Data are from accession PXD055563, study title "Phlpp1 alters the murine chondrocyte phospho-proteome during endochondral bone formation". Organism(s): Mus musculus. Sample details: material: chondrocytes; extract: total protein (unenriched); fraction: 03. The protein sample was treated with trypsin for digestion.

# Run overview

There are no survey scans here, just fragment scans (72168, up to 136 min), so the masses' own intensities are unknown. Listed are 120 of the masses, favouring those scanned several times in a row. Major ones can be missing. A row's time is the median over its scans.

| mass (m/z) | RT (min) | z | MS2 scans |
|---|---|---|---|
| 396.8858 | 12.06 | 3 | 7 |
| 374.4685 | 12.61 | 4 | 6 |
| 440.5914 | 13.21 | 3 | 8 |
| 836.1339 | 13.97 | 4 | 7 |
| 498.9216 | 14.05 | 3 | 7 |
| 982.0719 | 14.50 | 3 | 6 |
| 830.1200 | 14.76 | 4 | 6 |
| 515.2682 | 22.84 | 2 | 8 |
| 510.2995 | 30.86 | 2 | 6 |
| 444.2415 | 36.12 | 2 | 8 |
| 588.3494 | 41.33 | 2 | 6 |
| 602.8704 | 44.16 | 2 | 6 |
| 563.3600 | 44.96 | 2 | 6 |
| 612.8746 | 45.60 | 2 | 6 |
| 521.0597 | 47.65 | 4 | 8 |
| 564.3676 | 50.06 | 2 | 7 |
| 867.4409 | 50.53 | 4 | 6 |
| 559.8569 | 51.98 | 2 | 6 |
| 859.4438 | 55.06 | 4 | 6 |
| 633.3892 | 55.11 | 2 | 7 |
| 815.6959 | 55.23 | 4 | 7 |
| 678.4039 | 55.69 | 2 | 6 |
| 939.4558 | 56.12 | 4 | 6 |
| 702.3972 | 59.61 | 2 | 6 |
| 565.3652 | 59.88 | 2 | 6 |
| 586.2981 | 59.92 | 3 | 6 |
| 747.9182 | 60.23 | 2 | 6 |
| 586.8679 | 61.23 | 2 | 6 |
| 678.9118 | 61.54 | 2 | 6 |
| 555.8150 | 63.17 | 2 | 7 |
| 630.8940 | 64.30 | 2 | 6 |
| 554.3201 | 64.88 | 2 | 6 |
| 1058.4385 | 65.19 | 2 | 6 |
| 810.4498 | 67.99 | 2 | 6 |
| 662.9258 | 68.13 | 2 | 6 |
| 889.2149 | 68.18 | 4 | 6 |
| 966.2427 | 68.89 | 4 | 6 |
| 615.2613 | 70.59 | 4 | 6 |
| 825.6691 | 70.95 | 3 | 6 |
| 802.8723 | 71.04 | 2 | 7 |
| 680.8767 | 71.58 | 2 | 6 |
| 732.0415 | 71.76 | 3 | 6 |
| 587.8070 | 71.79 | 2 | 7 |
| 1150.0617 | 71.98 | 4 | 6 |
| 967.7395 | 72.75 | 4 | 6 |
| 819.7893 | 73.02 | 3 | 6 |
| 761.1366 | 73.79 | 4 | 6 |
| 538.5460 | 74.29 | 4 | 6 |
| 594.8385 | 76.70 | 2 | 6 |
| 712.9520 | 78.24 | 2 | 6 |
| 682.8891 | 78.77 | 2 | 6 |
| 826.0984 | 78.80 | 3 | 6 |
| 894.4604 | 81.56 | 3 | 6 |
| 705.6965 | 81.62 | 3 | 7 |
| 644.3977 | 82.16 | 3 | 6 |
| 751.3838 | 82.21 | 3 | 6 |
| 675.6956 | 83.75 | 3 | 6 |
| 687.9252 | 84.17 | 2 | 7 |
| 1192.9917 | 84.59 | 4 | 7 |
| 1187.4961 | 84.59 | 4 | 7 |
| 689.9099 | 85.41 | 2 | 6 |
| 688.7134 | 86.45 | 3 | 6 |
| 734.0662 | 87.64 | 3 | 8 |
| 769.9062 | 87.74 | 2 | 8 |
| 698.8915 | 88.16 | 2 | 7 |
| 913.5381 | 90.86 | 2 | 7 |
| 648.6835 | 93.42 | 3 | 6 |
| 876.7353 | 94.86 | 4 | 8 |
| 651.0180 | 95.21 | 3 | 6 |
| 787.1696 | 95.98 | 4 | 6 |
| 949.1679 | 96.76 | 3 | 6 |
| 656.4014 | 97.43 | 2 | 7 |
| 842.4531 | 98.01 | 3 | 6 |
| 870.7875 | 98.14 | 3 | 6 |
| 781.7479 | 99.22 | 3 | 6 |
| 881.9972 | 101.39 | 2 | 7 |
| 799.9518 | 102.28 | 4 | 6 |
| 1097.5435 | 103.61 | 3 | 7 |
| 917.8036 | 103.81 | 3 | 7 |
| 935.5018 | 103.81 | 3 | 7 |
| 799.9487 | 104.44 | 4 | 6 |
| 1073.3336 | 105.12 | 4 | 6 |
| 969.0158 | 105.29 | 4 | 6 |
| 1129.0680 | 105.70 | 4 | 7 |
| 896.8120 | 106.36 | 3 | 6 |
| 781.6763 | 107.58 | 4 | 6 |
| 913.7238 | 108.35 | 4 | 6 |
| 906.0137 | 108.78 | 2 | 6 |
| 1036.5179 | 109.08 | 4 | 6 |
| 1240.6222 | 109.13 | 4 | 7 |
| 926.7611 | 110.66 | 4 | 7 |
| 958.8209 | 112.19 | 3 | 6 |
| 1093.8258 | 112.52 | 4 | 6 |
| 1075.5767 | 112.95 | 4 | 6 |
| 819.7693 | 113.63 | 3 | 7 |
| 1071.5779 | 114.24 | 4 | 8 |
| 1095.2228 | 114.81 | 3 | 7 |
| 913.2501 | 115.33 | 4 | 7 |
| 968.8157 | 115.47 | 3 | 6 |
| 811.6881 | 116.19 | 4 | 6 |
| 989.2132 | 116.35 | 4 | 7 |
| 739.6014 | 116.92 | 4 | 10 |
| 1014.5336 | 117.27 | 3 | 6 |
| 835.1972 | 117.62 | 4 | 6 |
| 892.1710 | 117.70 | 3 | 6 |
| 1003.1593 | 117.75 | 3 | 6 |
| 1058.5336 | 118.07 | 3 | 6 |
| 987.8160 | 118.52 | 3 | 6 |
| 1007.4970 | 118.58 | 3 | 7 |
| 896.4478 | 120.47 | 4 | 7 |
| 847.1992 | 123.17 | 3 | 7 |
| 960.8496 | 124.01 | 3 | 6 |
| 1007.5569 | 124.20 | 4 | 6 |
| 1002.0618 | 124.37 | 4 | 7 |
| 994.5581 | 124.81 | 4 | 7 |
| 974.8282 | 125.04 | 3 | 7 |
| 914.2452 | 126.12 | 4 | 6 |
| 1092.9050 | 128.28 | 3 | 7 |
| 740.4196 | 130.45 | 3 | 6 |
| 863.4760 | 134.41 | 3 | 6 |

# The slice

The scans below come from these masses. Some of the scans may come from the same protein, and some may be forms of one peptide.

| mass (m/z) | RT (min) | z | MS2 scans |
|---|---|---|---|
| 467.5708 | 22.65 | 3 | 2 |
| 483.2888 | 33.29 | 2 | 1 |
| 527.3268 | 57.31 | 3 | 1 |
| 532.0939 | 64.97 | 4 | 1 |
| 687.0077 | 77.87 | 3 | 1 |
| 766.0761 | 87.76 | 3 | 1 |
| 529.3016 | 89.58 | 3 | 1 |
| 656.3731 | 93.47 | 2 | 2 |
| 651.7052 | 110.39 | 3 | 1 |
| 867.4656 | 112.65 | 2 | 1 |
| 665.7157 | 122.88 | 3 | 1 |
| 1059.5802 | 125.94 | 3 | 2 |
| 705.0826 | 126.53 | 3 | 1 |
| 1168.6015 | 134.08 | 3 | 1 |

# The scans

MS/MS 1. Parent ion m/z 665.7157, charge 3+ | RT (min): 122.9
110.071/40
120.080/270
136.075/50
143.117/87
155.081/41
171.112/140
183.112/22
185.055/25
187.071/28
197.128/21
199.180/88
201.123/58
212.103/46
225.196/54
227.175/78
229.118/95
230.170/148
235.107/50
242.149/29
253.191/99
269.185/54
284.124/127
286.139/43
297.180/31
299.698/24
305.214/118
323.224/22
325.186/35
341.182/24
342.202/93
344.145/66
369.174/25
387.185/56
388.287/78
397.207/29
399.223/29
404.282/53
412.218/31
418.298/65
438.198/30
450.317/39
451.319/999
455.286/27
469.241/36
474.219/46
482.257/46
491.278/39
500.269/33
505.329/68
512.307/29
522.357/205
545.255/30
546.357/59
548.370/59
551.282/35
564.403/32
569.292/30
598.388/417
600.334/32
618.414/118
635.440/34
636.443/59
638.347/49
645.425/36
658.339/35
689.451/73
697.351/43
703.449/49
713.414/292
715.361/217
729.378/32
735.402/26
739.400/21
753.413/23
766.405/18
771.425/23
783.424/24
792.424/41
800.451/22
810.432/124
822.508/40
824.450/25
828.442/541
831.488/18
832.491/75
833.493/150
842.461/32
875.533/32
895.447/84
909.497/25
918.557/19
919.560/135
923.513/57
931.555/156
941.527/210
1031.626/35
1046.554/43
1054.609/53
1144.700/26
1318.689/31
Rank 1: VAASTGIDLLLLDDFK(+304.21)
Certainty: 0.99
From: Calcium uniporter protein, mitochondrial (Mcu, Q3UMR5)
What each peak is: y1+ = 451.319, y2+ = 598.388, y2++ = 299.698, y3+ = 713.414, b2+ = 171.112, b3+ = 242.149, b7+ = 600.334, b8+ = 715.361, b9+ = 828.442, b10+ = 941.527, b11+ = 1054.609, b5-H2O+ = 412.218, b6-H2O+ = 469.241, b8-H2O+ = 697.351, b9-H2O+ = 810.432, b10-H2O+ = 923.513, a2+ = 143.117, a9+ = 800.451, int(LL-CO) = 199.180, int(ID-CO) = 201.123, int(LL) = 227.175, int(ID) = 229.118, int(GID) = 286.139, int(IDL) = 342.202, int(LDD) = 344.145, int(TGID) = 387.185, int(GIDL) = 399.223, int(IDLL) = 455.286, immonium F = 120.080, whole tag = 305.214

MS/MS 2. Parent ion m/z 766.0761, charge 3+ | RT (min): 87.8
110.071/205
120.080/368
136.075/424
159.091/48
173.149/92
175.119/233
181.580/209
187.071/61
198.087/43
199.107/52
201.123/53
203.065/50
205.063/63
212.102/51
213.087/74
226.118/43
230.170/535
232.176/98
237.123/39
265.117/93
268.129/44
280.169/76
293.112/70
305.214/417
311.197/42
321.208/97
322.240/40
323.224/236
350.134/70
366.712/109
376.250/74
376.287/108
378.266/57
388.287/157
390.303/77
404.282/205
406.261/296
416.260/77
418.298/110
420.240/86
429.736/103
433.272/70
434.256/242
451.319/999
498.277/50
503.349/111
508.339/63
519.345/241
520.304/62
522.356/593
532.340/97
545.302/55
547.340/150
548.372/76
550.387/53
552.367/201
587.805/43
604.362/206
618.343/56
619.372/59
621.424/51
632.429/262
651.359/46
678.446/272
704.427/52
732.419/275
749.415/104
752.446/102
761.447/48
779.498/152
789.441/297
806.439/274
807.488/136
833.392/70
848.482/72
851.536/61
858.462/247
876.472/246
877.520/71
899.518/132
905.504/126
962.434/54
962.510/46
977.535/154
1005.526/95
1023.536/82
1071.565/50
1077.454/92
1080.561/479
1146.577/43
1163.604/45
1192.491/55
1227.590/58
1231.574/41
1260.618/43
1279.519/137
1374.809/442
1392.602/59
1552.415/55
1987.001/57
Rank 1: (+304.21)-ELGQGSFGM(+15.99)VYEGVAK(+304.21)
Certainty: 0.99
From: Insulin-like growth factor 1 receptor (Igf1r, Q60751)
What each peak is: y1+ = 451.319, y2+ = 522.356, y3+ = 621.424, y4+ = 678.446, y5+ = 807.488, b1+ = 434.256, b2+ = 547.340, b3+ = 604.362, b4+ = 732.419, b5+ = 789.441, b6+ = 876.472, b7+ = 1023.536, b8+ = 1080.561, b9+ = 1227.590, b6-H2O+ = 858.462, b7-H2O+ = 1005.526, b9-CH4SO+ = 1163.604, a1+ = 406.261, a2+ = 519.345, a4+ = 704.427, a5+ = 761.447, a6+ = 848.482, int(EG) = 187.071, int(GM(+15.99)) = 205.063, int(YE-CO) = 265.117, int(YE) = 293.112, int(YEG) = 350.134, immonium F = 120.080, immonium Y = 136.075, whole tag = 305.214

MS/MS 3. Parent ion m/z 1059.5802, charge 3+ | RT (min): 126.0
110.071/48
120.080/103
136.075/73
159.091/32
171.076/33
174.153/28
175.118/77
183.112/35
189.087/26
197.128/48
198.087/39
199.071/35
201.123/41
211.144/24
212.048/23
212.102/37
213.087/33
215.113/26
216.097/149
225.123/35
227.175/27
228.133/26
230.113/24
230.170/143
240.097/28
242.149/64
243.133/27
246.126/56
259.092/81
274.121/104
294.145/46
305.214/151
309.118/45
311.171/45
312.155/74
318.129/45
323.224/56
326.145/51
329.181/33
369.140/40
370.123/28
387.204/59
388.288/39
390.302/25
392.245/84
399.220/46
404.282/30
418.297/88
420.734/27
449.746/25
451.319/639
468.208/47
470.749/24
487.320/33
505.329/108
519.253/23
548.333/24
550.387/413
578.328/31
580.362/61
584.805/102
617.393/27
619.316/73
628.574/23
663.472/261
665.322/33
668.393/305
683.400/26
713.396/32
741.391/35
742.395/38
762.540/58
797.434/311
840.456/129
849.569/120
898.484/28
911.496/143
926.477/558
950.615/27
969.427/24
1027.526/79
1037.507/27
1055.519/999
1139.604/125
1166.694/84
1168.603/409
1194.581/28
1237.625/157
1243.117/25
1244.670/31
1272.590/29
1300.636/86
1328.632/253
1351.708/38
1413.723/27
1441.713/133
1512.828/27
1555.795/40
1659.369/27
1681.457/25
Rank 1: (+304.21)-SLYEEEIC(+57.02)LLQSQISETSVIVK(+304.21)
Certainty: 0.99
What each peak is: y1+ = 451.319, y2+ = 550.387, y3+ = 663.472, y4+ = 762.540, y5+ = 849.569, y6+ = 950.615, y8+ = 1166.694, b1+ = 392.245, b2+ = 505.329, b3+ = 668.393, b4+ = 797.434, b5+ = 926.477, b6+ = 1055.519, b7+ = 1168.603, b8+ = 1328.632, b9+ = 1441.713, b2-H2O+ = 487.320, b6-H2O+ = 1037.507, a5+ = 898.484, a6+ = 1027.526, a8+ = 1300.636, a9+ = 1413.723, int(TS-H2O) = 171.076, int(IS-H2O) = 183.112, int(TS) = 189.087, int(QS-H2O) = 198.087, int(IS) = 201.123, int(QS) = 216.097, int(EI-H2O) = 225.123, int(LL) = 227.175, int(LQ) = 242.149, int(EI) = 243.133, int(IC(+57.02)-CO) = 246.126, int(EE) = 259.092, int(IC(+57.02)) = 274.121, int(LQS-H2O) = 311.171, int(SET) = 318.129, int(LQS) = 329.181, int(IC(+57.02)L) = 387.204, immonium Y = 136.075, whole tag = 305.214

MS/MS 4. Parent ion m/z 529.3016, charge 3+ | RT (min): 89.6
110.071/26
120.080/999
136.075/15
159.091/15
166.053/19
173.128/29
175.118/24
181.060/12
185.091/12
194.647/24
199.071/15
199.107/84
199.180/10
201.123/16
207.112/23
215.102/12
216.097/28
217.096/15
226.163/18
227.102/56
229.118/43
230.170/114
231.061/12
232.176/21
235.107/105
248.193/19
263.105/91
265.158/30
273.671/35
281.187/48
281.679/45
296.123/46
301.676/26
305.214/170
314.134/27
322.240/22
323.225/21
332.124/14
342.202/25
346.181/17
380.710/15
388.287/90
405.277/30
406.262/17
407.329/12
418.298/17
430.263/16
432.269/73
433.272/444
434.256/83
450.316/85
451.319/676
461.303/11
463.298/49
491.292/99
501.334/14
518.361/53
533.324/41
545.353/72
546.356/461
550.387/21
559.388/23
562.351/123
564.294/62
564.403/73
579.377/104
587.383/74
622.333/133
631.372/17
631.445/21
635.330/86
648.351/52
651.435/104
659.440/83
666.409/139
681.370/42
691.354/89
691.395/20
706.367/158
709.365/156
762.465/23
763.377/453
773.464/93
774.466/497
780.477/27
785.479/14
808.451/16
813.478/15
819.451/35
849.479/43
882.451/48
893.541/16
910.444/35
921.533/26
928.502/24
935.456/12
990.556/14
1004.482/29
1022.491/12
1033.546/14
Rank 1: (+304.21)-WMSPESLK(+304.21)
Certainty: 0.99
From: Insulin-like growth factor 1 receptor (Igf1r, Q60751) (or a close relative)
What each peak is: y1+ = 451.319, y1++ = 226.163, y2+ = 564.403, y3+ = 651.435, y4+ = 780.477, b1+ = 491.292, b2+ = 622.333, b3+ = 709.365, b5+ = 935.456, b6+ = 1022.491, y4-H2O+ = 762.465, y5-H2O++ = 430.263, b3-H2O+ = 691.354, b6-H2O+ = 1004.482, a1+ = 463.298, a3+ = 681.370, int(SPE-H2O) = 296.123, int(SPE) = 314.134, immonium W = 159.091, whole tag = 305.214
Probable co-eluting peptide: (+304.21)-QLLDFSQK(+304.21) [z=3] - b2+ = 546.356, y2+ = 579.377, b3+ = 659.440, y3+ = 666.409, b4+ = 774.466, y4+ = 813.478, b5+ = 921.533, y5+ = 928.502

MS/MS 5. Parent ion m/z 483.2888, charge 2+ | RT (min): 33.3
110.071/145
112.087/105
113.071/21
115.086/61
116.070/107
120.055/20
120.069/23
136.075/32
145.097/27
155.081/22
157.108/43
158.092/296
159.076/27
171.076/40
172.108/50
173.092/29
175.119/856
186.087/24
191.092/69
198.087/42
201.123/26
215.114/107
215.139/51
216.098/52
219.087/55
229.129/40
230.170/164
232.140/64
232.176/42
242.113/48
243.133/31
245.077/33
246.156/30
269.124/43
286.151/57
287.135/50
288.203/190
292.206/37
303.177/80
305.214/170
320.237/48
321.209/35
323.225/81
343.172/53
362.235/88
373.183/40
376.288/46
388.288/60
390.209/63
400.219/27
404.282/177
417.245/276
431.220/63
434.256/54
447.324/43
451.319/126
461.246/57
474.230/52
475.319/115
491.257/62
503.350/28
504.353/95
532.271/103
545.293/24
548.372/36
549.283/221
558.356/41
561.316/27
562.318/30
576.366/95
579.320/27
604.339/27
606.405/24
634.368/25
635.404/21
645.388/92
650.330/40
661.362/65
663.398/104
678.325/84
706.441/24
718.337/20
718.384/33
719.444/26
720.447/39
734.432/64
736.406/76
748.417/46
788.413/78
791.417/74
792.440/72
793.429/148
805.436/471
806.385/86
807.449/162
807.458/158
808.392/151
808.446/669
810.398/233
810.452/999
Rank 1: (+304.21)-GLTSAGR
Certainty: 0.99
From: Large ribosomal subunit protein eL15 (Rpl15, Q9CZM2)
What each peak is: y1+ = 175.119, y2+ = 232.140, y3+ = 303.177, y4+ = 390.209, y5+ = 491.257, y6+ = 604.339, b1+ = 362.235, b2+ = 475.319, b3+ = 576.366, b4+ = 663.398, b5+ = 734.432, y1-H2O+ = 157.108, y1-NH3+ = 158.092, y2-NH3+ = 215.114, y3-NH3+ = 286.151, y4-NH3+ = 373.183, y5-NH3+ = 474.230, b3-H2O+ = 558.356, b4-H2O+ = 645.388, a2+ = 447.324, a3+ = 548.372, a4+ = 635.404, a5+ = 706.441, int(SAG-H2O) = 198.087, int(SAG) = 216.098, immonium R-NH3 = 112.087, whole tag = 305.214

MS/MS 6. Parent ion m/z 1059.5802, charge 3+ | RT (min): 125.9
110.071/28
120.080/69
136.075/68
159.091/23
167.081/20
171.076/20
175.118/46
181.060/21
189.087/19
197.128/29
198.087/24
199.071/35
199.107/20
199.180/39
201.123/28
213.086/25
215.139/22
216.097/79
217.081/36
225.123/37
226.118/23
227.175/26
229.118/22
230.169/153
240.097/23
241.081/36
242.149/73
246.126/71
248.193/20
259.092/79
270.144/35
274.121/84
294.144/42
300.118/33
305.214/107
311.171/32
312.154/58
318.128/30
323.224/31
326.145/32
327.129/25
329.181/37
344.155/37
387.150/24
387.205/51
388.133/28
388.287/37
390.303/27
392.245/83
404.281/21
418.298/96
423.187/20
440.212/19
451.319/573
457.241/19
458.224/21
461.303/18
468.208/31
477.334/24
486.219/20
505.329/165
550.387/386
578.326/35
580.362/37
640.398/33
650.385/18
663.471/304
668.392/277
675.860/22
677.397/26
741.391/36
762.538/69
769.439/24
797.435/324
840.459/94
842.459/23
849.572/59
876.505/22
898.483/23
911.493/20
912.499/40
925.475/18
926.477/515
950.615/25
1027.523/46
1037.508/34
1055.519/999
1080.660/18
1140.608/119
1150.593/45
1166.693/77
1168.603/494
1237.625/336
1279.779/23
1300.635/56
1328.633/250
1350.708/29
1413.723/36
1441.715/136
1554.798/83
Same precursor as scan 3 and at about the same time. Recurring here: scan 3's b9+, y1+, y2+, y3+, y4+, y5+, y6+ and y8+.
Rank 1: (+304.21)-SLYEEEIC(+57.02)LLQSQISETSVIVK(+304.21)
Certainty: 0.99
What each peak is: y1+ = 451.319, y2+ = 550.387, y3+ = 663.471, y4+ = 762.538, y5+ = 849.572, y6+ = 950.615, y8+ = 1166.693, y9+ = 1279.779, y9++ = 640.398, b1+ = 392.245, b2+ = 505.329, b3+ = 668.392, b4+ = 797.435, b5+ = 926.477, b6+ = 1055.519, b7+ = 1168.603, b8+ = 1328.633, b9+ = 1441.715, b10+ = 1554.798, b3-H2O+ = 650.385, b6-H2O+ = 1037.508, b7-H2O+ = 1150.593, a2+ = 477.334, a4+ = 769.439, a5+ = 898.483, a6+ = 1027.523, a7+ = 1140.608, a8+ = 1300.635, a9+ = 1413.723, int(TS-H2O) = 171.076, int(TS) = 189.087, int(QS-H2O) = 198.087, int(SE-H2O) = 199.071, int(LL-CO) = 199.180, int(IS) = 201.123, int(QS) = 216.097, int(SE) = 217.081, int(LL) = 227.175, int(EE-H2O) = 241.081, int(LQ) = 242.149, int(IC(+57.02)-CO) = 246.126, int(EE) = 259.092, int(IC(+57.02)) = 274.121, int(SET-H2O) = 300.118, int(LQS-H2O) = 311.171, int(SET) = 318.128, int(QSQ-H2O) = 326.145, int(LQS) = 329.181, int(QSQ) = 344.155, int(IC(+57.02)L) = 387.205, int(EEE) = 388.133, int(LQSQ) = 457.241, int(QISE) = 458.224, immonium Y = 136.075, whole tag = 305.214

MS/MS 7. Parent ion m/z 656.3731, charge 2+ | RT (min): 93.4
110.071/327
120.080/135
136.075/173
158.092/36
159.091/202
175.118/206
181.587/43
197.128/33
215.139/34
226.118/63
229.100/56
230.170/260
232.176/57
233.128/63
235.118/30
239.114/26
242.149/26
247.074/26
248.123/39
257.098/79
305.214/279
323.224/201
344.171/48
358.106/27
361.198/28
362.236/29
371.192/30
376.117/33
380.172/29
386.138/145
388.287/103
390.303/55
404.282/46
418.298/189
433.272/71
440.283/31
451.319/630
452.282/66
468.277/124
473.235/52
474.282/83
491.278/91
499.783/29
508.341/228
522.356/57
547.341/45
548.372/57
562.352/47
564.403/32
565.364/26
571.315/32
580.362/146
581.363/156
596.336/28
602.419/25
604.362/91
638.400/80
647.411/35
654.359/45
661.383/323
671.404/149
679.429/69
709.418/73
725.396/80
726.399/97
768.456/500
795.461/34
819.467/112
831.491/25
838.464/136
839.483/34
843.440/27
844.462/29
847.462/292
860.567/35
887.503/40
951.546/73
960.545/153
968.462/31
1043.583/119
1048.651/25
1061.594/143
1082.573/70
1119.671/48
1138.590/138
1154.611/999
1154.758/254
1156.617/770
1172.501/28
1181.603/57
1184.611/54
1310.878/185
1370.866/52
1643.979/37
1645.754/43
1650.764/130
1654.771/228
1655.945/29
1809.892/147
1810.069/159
Rank 1: (+304.21)-YIQELWR
Certainty: 0.90
From: Large ribosomal subunit protein eL15 (Rpl15, Q9CZM2)
What each peak is: y1+ = 175.118, y2+ = 361.198, y3+ = 474.282, y6+ = 844.462, b1+ = 468.277, b2+ = 581.363, b3+ = 709.418, b4+ = 838.464, b5+ = 951.546, y1-NH3+ = 158.092, y2-NH3+ = 344.171, a1+ = 440.283, immonium Y = 136.075, immonium W = 159.091, whole tag = 305.214

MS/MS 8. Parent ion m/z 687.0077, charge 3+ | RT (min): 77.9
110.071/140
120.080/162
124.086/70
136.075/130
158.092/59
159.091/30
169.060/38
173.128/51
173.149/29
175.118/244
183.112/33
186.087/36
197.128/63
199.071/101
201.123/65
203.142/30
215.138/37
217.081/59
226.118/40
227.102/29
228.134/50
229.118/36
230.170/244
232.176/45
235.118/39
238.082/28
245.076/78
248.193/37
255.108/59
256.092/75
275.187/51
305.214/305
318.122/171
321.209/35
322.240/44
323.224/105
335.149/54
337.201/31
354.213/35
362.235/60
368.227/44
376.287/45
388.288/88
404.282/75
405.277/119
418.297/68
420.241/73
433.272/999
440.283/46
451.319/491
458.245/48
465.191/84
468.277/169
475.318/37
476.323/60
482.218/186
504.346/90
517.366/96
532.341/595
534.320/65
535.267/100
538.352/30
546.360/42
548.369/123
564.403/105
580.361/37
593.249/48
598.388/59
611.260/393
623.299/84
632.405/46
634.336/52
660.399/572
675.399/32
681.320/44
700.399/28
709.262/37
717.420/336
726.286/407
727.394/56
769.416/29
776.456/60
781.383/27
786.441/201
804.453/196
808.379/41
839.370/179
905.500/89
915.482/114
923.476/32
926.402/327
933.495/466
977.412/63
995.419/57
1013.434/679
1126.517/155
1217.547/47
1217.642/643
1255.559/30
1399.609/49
Rank 1: (+304.21)-QVQGSEISSIDEFC(+57.02)R
Certainty: 0.99
From: Vacuolar protein sorting-associated protein 28 homolog (Vps28, Q9D1C8)
What each peak is: y1+ = 175.118, y2+ = 335.149, y3+ = 482.218, y4+ = 611.260, y5+ = 726.286, y6+ = 839.370, y7+ = 926.402, y8+ = 1013.434, y9+ = 1126.517, y10+ = 1255.559, y12+ = 1399.609, b1+ = 433.272, b2+ = 532.341, b3+ = 660.399, b4+ = 717.420, b5+ = 804.453, b6+ = 933.495, y1-NH3+ = 158.092, y2-NH3+ = 318.122, y3-NH3+ = 465.191, y4-H2O+ = 593.249, y5-NH3+ = 709.262, y8-H2O+ = 995.419, b4-NH3+ = 700.399, b5-H2O+ = 786.441, b6-H2O+ = 915.482, a1+ = 405.277, a2+ = 504.346, a3+ = 632.405, a5+ = 776.456, a6+ = 905.500, int(IS-CO) = 173.128, int(IS-H2O) = 183.112, int(QG) = 186.087, int(SE-H2O) = 199.071, int(IS) = 201.123, int(SE) = 217.081, int(VQ) = 228.134, int(ID) = 229.118, int(DE) = 245.076, immonium F = 120.080, whole tag = 305.214

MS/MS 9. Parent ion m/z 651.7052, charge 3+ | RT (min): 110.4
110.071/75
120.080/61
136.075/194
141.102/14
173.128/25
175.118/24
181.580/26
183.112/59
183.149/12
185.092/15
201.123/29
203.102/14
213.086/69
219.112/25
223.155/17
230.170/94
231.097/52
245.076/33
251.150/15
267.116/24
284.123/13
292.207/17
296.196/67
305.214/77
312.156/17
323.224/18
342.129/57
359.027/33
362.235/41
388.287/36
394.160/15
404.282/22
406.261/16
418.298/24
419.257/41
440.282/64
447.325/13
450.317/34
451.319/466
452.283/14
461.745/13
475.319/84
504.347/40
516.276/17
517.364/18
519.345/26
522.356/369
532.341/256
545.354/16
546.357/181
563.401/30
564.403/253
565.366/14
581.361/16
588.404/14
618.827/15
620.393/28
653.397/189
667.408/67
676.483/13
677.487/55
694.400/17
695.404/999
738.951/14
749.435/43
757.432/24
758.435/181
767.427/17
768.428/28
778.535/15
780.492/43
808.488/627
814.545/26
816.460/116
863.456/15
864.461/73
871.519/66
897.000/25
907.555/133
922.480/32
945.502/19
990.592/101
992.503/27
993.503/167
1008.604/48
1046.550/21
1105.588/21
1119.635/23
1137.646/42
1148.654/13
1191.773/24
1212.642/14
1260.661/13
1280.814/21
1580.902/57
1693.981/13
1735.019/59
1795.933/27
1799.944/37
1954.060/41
Rank 1: (+304.21)-GGLYIVTEYMAK(+304.21)
Certainty: 0.99
From: Tyrosine-protein kinase CSK (Csk, P41241)
What each peak is: y1+ = 451.319, y2+ = 522.356, y3+ = 653.397, y4+ = 816.460, y5+ = 945.502, y6+ = 1046.550, b1+ = 362.235, b2+ = 419.257, b3+ = 532.341, b4+ = 695.404, b5+ = 808.488, b6+ = 907.555, b7+ = 1008.604, b8+ = 1137.646, b7-H2O+ = 990.592, b8-H2O+ = 1119.635, a3+ = 504.347, a4+ = 667.408, a5+ = 780.492, int(VT-CO) = 173.128, int(VT-H2O) = 183.112, int(VT) = 201.123, int(TE-CO) = 203.102, int(TE-H2O) = 213.086, int(TE) = 231.097, int(TEY) = 394.160, immonium Y = 136.075, whole tag = 305.214

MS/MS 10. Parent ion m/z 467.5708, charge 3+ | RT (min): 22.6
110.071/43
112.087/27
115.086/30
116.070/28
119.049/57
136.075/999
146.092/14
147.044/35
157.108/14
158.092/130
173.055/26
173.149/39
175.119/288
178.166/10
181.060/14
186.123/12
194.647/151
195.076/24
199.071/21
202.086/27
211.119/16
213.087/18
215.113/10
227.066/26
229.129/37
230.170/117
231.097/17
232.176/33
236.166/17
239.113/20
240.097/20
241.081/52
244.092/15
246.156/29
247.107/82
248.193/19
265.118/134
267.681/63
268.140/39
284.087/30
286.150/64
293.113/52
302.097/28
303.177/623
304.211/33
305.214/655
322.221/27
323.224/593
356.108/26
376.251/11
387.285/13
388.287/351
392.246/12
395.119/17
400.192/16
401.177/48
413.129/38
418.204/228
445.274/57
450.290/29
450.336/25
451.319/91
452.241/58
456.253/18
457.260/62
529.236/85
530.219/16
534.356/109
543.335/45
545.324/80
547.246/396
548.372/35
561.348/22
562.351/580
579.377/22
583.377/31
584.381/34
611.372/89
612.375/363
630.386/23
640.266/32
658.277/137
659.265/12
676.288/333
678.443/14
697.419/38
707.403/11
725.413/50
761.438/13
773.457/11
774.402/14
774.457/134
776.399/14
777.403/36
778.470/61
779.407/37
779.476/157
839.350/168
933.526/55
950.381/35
Rank 1: K(+304.21)EYEEDGAR
Certainty: 0.95
From: Alpha-centractin (Actr1a, P61164)
What each peak is: y1+ = 175.119, y2+ = 246.156, y3+ = 303.177, y4+ = 418.204, y5+ = 547.246, y6+ = 676.288, y7+ = 839.350, b2+ = 562.351, b3+ = 725.413, y1-H2O+ = 157.108, y1-NH3+ = 158.092, y2-NH3+ = 229.129, y3-NH3+ = 286.150, y4-H2O+ = 400.192, y4-NH3+ = 401.177, y5-H2O+ = 529.236, y5-NH3+ = 530.219, y5-H2O++ = 265.118, y6-H2O+ = 658.277, y6-NH3+ = 659.265, y8-H2O+ = 950.381, b2-NH3+ = 545.324, b3-H2O+ = 707.403, a2+ = 534.356, a3+ = 697.419, int(DG) = 173.055, int(DGA) = 244.092, int(EDG-H2O) = 284.087, int(EY) = 293.113, int(EDG) = 302.097, immonium R-NH3 = 112.087, immonium Y = 136.075, whole tag = 305.214

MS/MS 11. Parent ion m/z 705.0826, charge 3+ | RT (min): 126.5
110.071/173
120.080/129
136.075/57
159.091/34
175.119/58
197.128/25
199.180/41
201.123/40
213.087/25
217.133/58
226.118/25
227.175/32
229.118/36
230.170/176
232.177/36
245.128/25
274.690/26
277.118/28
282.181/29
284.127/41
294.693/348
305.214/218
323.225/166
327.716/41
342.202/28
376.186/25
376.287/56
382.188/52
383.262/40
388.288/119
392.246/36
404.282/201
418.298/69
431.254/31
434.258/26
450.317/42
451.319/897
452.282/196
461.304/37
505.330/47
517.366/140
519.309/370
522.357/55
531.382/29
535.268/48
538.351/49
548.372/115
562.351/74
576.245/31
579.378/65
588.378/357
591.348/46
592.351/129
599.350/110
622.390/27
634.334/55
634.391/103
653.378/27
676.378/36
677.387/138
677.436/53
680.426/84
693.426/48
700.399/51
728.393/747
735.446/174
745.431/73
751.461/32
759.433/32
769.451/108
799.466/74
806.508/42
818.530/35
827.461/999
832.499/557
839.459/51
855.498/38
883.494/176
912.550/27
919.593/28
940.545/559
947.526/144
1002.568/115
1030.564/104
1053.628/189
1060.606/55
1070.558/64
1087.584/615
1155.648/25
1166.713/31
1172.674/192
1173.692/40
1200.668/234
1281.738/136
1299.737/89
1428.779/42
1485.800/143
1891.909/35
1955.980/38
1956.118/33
Rank 1: (+304.21)-FFEVILIDPFHK(+304.21)
Certainty: 0.99
From: Large ribosomal subunit protein eL15 (Rpl15, Q9CZM2)
What each peak is: y1+ = 451.319, y2+ = 588.378, y2++ = 294.693, y3+ = 735.446, y4+ = 832.499, y5+ = 947.526, y6+ = 1060.606, y7+ = 1173.692, y9++ = 693.426, b1+ = 452.282, b2+ = 599.350, b3+ = 728.393, b4+ = 827.461, b5+ = 940.545, b6+ = 1053.628, b7+ = 1166.713, b8+ = 1281.738, a3+ = 700.399, a4+ = 799.466, a5+ = 912.550, int(IL-CO) = 199.180, int(EV-CO) = 201.123, int(DP) = 213.087, int(PF-CO) = 217.133, int(IL) = 227.175, int(EV) = 229.118, int(PF) = 245.128, int(FE) = 277.118, int(EVI) = 342.202, int(FEV) = 376.186, int(PFH) = 382.188, immonium H = 110.071, immonium F = 120.080, whole tag = 305.214

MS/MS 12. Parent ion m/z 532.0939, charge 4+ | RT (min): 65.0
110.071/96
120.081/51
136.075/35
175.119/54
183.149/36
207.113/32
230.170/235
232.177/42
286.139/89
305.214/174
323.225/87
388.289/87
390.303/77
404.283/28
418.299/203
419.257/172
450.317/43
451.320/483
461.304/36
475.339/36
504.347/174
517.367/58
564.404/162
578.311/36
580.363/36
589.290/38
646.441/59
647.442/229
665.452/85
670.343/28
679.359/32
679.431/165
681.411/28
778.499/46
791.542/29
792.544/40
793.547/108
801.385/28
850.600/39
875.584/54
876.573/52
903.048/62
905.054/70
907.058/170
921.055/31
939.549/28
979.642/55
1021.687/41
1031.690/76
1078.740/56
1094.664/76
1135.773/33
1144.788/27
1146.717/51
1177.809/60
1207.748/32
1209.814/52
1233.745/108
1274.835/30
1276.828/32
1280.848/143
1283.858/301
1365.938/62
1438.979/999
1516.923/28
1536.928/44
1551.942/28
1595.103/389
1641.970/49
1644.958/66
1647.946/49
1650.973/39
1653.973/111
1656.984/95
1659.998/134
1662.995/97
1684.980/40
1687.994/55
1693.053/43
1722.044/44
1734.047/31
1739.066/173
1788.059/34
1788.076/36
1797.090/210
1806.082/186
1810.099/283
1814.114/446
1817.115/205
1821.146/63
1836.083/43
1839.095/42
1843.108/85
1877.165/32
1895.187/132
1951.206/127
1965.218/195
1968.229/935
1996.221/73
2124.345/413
Rank 1: (+304.21)-IK(+304.21)EDRPITIK(+304.21)
Certainty: 0.99
From: Vacuolar protein sorting-associated protein 28 homolog (Vps28, Q9D1C8)
What each peak is: y1+ = 451.320, y2+ = 564.404, y3+ = 665.452, y5+ = 875.584, y6+ = 1031.690, y7+ = 1146.717, b1+ = 418.299, b2+ = 850.600, b3+ = 979.642, b4+ = 1094.664, y3-H2O+ = 647.442, b5-NH3+ = 1233.745, a1+ = 390.303, whole tag = 305.214

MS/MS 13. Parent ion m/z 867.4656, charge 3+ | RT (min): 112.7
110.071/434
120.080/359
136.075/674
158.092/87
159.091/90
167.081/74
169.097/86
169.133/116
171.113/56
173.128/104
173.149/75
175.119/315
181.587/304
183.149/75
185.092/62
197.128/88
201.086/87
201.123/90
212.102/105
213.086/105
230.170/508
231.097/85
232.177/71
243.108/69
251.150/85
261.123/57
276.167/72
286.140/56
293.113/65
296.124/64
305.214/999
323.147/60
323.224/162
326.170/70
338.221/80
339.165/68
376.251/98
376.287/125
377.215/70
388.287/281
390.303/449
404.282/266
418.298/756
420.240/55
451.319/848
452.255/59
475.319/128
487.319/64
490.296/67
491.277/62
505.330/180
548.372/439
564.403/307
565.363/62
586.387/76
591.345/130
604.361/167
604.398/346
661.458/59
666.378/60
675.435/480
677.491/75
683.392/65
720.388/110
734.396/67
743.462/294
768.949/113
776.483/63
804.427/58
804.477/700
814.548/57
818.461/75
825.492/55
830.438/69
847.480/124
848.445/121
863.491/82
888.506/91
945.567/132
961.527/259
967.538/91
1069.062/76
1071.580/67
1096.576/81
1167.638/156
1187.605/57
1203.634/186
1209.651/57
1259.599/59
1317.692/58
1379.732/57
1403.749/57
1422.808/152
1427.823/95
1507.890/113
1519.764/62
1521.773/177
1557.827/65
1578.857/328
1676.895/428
Rank 1: (+304.21)-VTVAEYETSLNQLQETLTTR
Certainty: 0.99
From: Centrosomal protein of 135 kDa (Cep135, Q6P5D4)
What each peak is: y1+ = 175.119, y2+ = 276.167, y3+ = 377.215, y4+ = 490.296, y5+ = 591.345, y6+ = 720.388, y7+ = 848.445, y8+ = 961.527, y10+ = 1203.634, y12+ = 1403.749, b1+ = 404.282, b2+ = 505.330, b3+ = 604.398, b4+ = 675.435, b5+ = 804.477, b6+ = 967.538, b7+ = 1096.576, y1-NH3+ = 158.092, y7-H2O+ = 830.438, y9-H2O+ = 1071.580, b2-H2O+ = 487.319, b3-H2O+ = 586.387, b10-H2O+ = 1379.732, a1+ = 376.287, a5+ = 776.483, immonium Y = 136.075, whole tag = 305.214
Probable co-eluting peptide: (+304.21)-LADVDK(+304.21)DGLLDDEEFALANHLIK(+304.21) [z=4] - y1+ = 451.319, y2+ = 564.403, b3+ = 604.361, y3+ = 677.491, y4+ = 814.548, b5+ = 818.461, b8+ = 1422.808

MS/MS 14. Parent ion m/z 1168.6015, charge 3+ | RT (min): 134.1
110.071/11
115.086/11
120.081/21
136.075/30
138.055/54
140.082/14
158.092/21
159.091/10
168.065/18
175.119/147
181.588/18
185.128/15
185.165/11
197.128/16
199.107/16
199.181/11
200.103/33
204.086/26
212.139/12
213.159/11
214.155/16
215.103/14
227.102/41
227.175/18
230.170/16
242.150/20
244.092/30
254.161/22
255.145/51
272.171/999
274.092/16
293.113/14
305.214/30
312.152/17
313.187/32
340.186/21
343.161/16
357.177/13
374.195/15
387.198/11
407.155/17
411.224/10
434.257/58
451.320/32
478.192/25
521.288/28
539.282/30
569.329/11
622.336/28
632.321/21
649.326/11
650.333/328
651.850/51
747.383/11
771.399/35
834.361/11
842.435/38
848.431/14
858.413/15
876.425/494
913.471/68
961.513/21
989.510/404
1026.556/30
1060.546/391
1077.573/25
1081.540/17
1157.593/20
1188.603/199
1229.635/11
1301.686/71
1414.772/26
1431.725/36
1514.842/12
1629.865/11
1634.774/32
Rank 1: (+304.21)-ESEPELAQLLVDQIYENAMIAAGLVDDPR
Certainty: 0.99
From: Heat shock protein 75 kDa, mitochondrial (Trap1, Q9CQN1)
What each peak is: y1+ = 175.119, y2+ = 272.171, y3+ = 387.198, y7+ = 771.399, y8+ = 842.435, y9+ = 913.471, y10+ = 1026.556, y11+ = 1157.593, y15+ = 1634.774, b1+ = 434.257, b2+ = 521.288, b3+ = 650.333, b4+ = 747.383, b5+ = 876.425, b6+ = 989.510, b7+ = 1060.546, b8+ = 1188.603, b9+ = 1301.686, b10+ = 1414.772, y1-NH3+ = 158.092, y2-H2O+ = 254.161, y2-NH3+ = 255.145, b3-H2O+ = 632.321, b5-H2O+ = 858.413, a3+ = 622.336, a5+ = 848.431, a6+ = 961.513, int(LA) = 185.128, int(LV-CO) = 185.165, int(EP-CO) = 199.107, int(LL-CO) = 199.181, int(AQ) = 200.103, int(LV) = 213.159, int(QL-CO) = 214.155, int(VD) = 215.103, int(EP) = 227.102, int(LL) = 227.175, int(QL) = 242.150, int(DQ) = 244.092, int(YE) = 293.113, int(LAQ) = 313.187, int(PEL) = 340.186, int(VDQ) = 343.161, int(DQI) = 357.177, int(YEN) = 407.155, int(PELA) = 411.224, int(YENA) = 478.192, int(PELAQ) = 539.282, immonium Y = 136.075, whole tag = 305.214

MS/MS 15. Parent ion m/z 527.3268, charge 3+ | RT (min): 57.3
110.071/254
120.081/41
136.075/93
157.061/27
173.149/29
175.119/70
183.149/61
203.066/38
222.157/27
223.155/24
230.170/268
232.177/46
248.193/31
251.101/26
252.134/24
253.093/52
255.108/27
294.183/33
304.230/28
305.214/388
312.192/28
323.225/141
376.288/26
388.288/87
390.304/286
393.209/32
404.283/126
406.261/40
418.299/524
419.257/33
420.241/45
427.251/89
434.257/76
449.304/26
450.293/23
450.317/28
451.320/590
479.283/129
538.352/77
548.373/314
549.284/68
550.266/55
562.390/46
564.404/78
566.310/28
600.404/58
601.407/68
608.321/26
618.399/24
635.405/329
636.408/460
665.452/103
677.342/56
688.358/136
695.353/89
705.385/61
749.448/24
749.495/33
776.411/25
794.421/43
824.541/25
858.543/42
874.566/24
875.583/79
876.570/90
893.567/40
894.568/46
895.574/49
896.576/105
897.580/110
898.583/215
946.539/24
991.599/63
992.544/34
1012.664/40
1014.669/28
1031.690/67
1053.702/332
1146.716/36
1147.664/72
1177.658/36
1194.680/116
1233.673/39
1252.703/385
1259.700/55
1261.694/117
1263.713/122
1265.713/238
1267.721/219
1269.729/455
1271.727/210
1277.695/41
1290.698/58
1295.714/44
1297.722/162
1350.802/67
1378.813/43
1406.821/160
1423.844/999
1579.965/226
Against scan 12, this peptide measures about 545.39 Da lighter. The peaks in common include that scan's y1+, y2+, y3+, y5+, y6+ and y7+. Moved by the same mass: that scan's b3+ to 434.257 (b1+ here), b4+ to 549.284 (b2+ here).
Rank 1: (+304.21)-EDRPITIK(+304.21)
Certainty: 0.90
From: Vacuolar protein sorting-associated protein 28 homolog (Vps28, Q9D1C8)
What each peak is: y1+ = 451.320, y2+ = 564.404, y3+ = 665.452, y5+ = 875.583, y6+ = 1031.690, y7+ = 1146.716, b1+ = 434.257, b2+ = 549.284, b3+ = 705.385, y6-NH3+ = 1014.669, b3-NH3+ = 688.358, b4-NH3++ = 393.209, a1+ = 406.261, precursor+ = 1579.965, whole tag = 305.214

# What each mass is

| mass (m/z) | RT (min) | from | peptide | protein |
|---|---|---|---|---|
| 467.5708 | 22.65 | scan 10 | K(+304.21)EYEEDGAR | Actr1a |
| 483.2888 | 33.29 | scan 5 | (+304.21)-GLTSAGR | Rpl15 |
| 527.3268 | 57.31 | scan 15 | (+304.21)-EDRPITIK(+304.21) | Vps28 |
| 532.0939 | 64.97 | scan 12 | (+304.21)-IK(+304.21)EDRPITIK(+304.21) | Vps28 |
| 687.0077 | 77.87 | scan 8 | (+304.21)-QVQGSEISSIDEFC(+57.02)R | Vps28 |
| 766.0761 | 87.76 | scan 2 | (+304.21)-ELGQGSFGM(+15.99)VYEGVAK(+304.21) | Igf1r |
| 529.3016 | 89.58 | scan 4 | (+304.21)-WMSPESLK(+304.21) | Igf1r (or a close relative) |
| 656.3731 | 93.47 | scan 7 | (+304.21)-YIQELWR | Rpl15 |
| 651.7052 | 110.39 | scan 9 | (+304.21)-GGLYIVTEYMAK(+304.21) | Csk |
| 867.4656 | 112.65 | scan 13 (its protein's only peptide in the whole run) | (+304.21)-VTVAEYETSLNQLQETLTTR | Cep135 (rests on one peptide) |
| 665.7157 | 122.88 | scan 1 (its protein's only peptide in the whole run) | VAASTGIDLLLLDDFK(+304.21) | Mcu (rests on one peptide) |
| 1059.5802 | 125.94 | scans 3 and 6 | (+304.21)-SLYEEEIC(+57.02)LLQSQISETSVIVK(+304.21) | - |
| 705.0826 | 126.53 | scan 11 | (+304.21)-FFEVILIDPFHK(+304.21) | Rpl15 |
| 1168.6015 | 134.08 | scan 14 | (+304.21)-ESEPELAQLLVDQIYENAMIAAGLVDDPR | Trap1 |

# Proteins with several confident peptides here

- Scans 2 and 4: 2 peptides of Insulin-like growth factor 1 receptor (Igf1r, Q60751). These scans cover residues 1005-1020 and 1180-1187 of its 1373 residues. 1 of the peptides could also come from a close relative.
- Scans 5, 7 and 11: 3 peptides of Large ribosomal subunit protein eL15 (Rpl15, Q9CZM2). These scans cover residues 6-12, 129-140 and 163-169 of its 204 residues.
- Scans 8, 12 and 15: 3 peptides of Vacuolar protein sorting-associated protein 28 homolog (Vps28, Q9D1C8). These scans cover residues 83-97 and 110-119 of its 221 residues.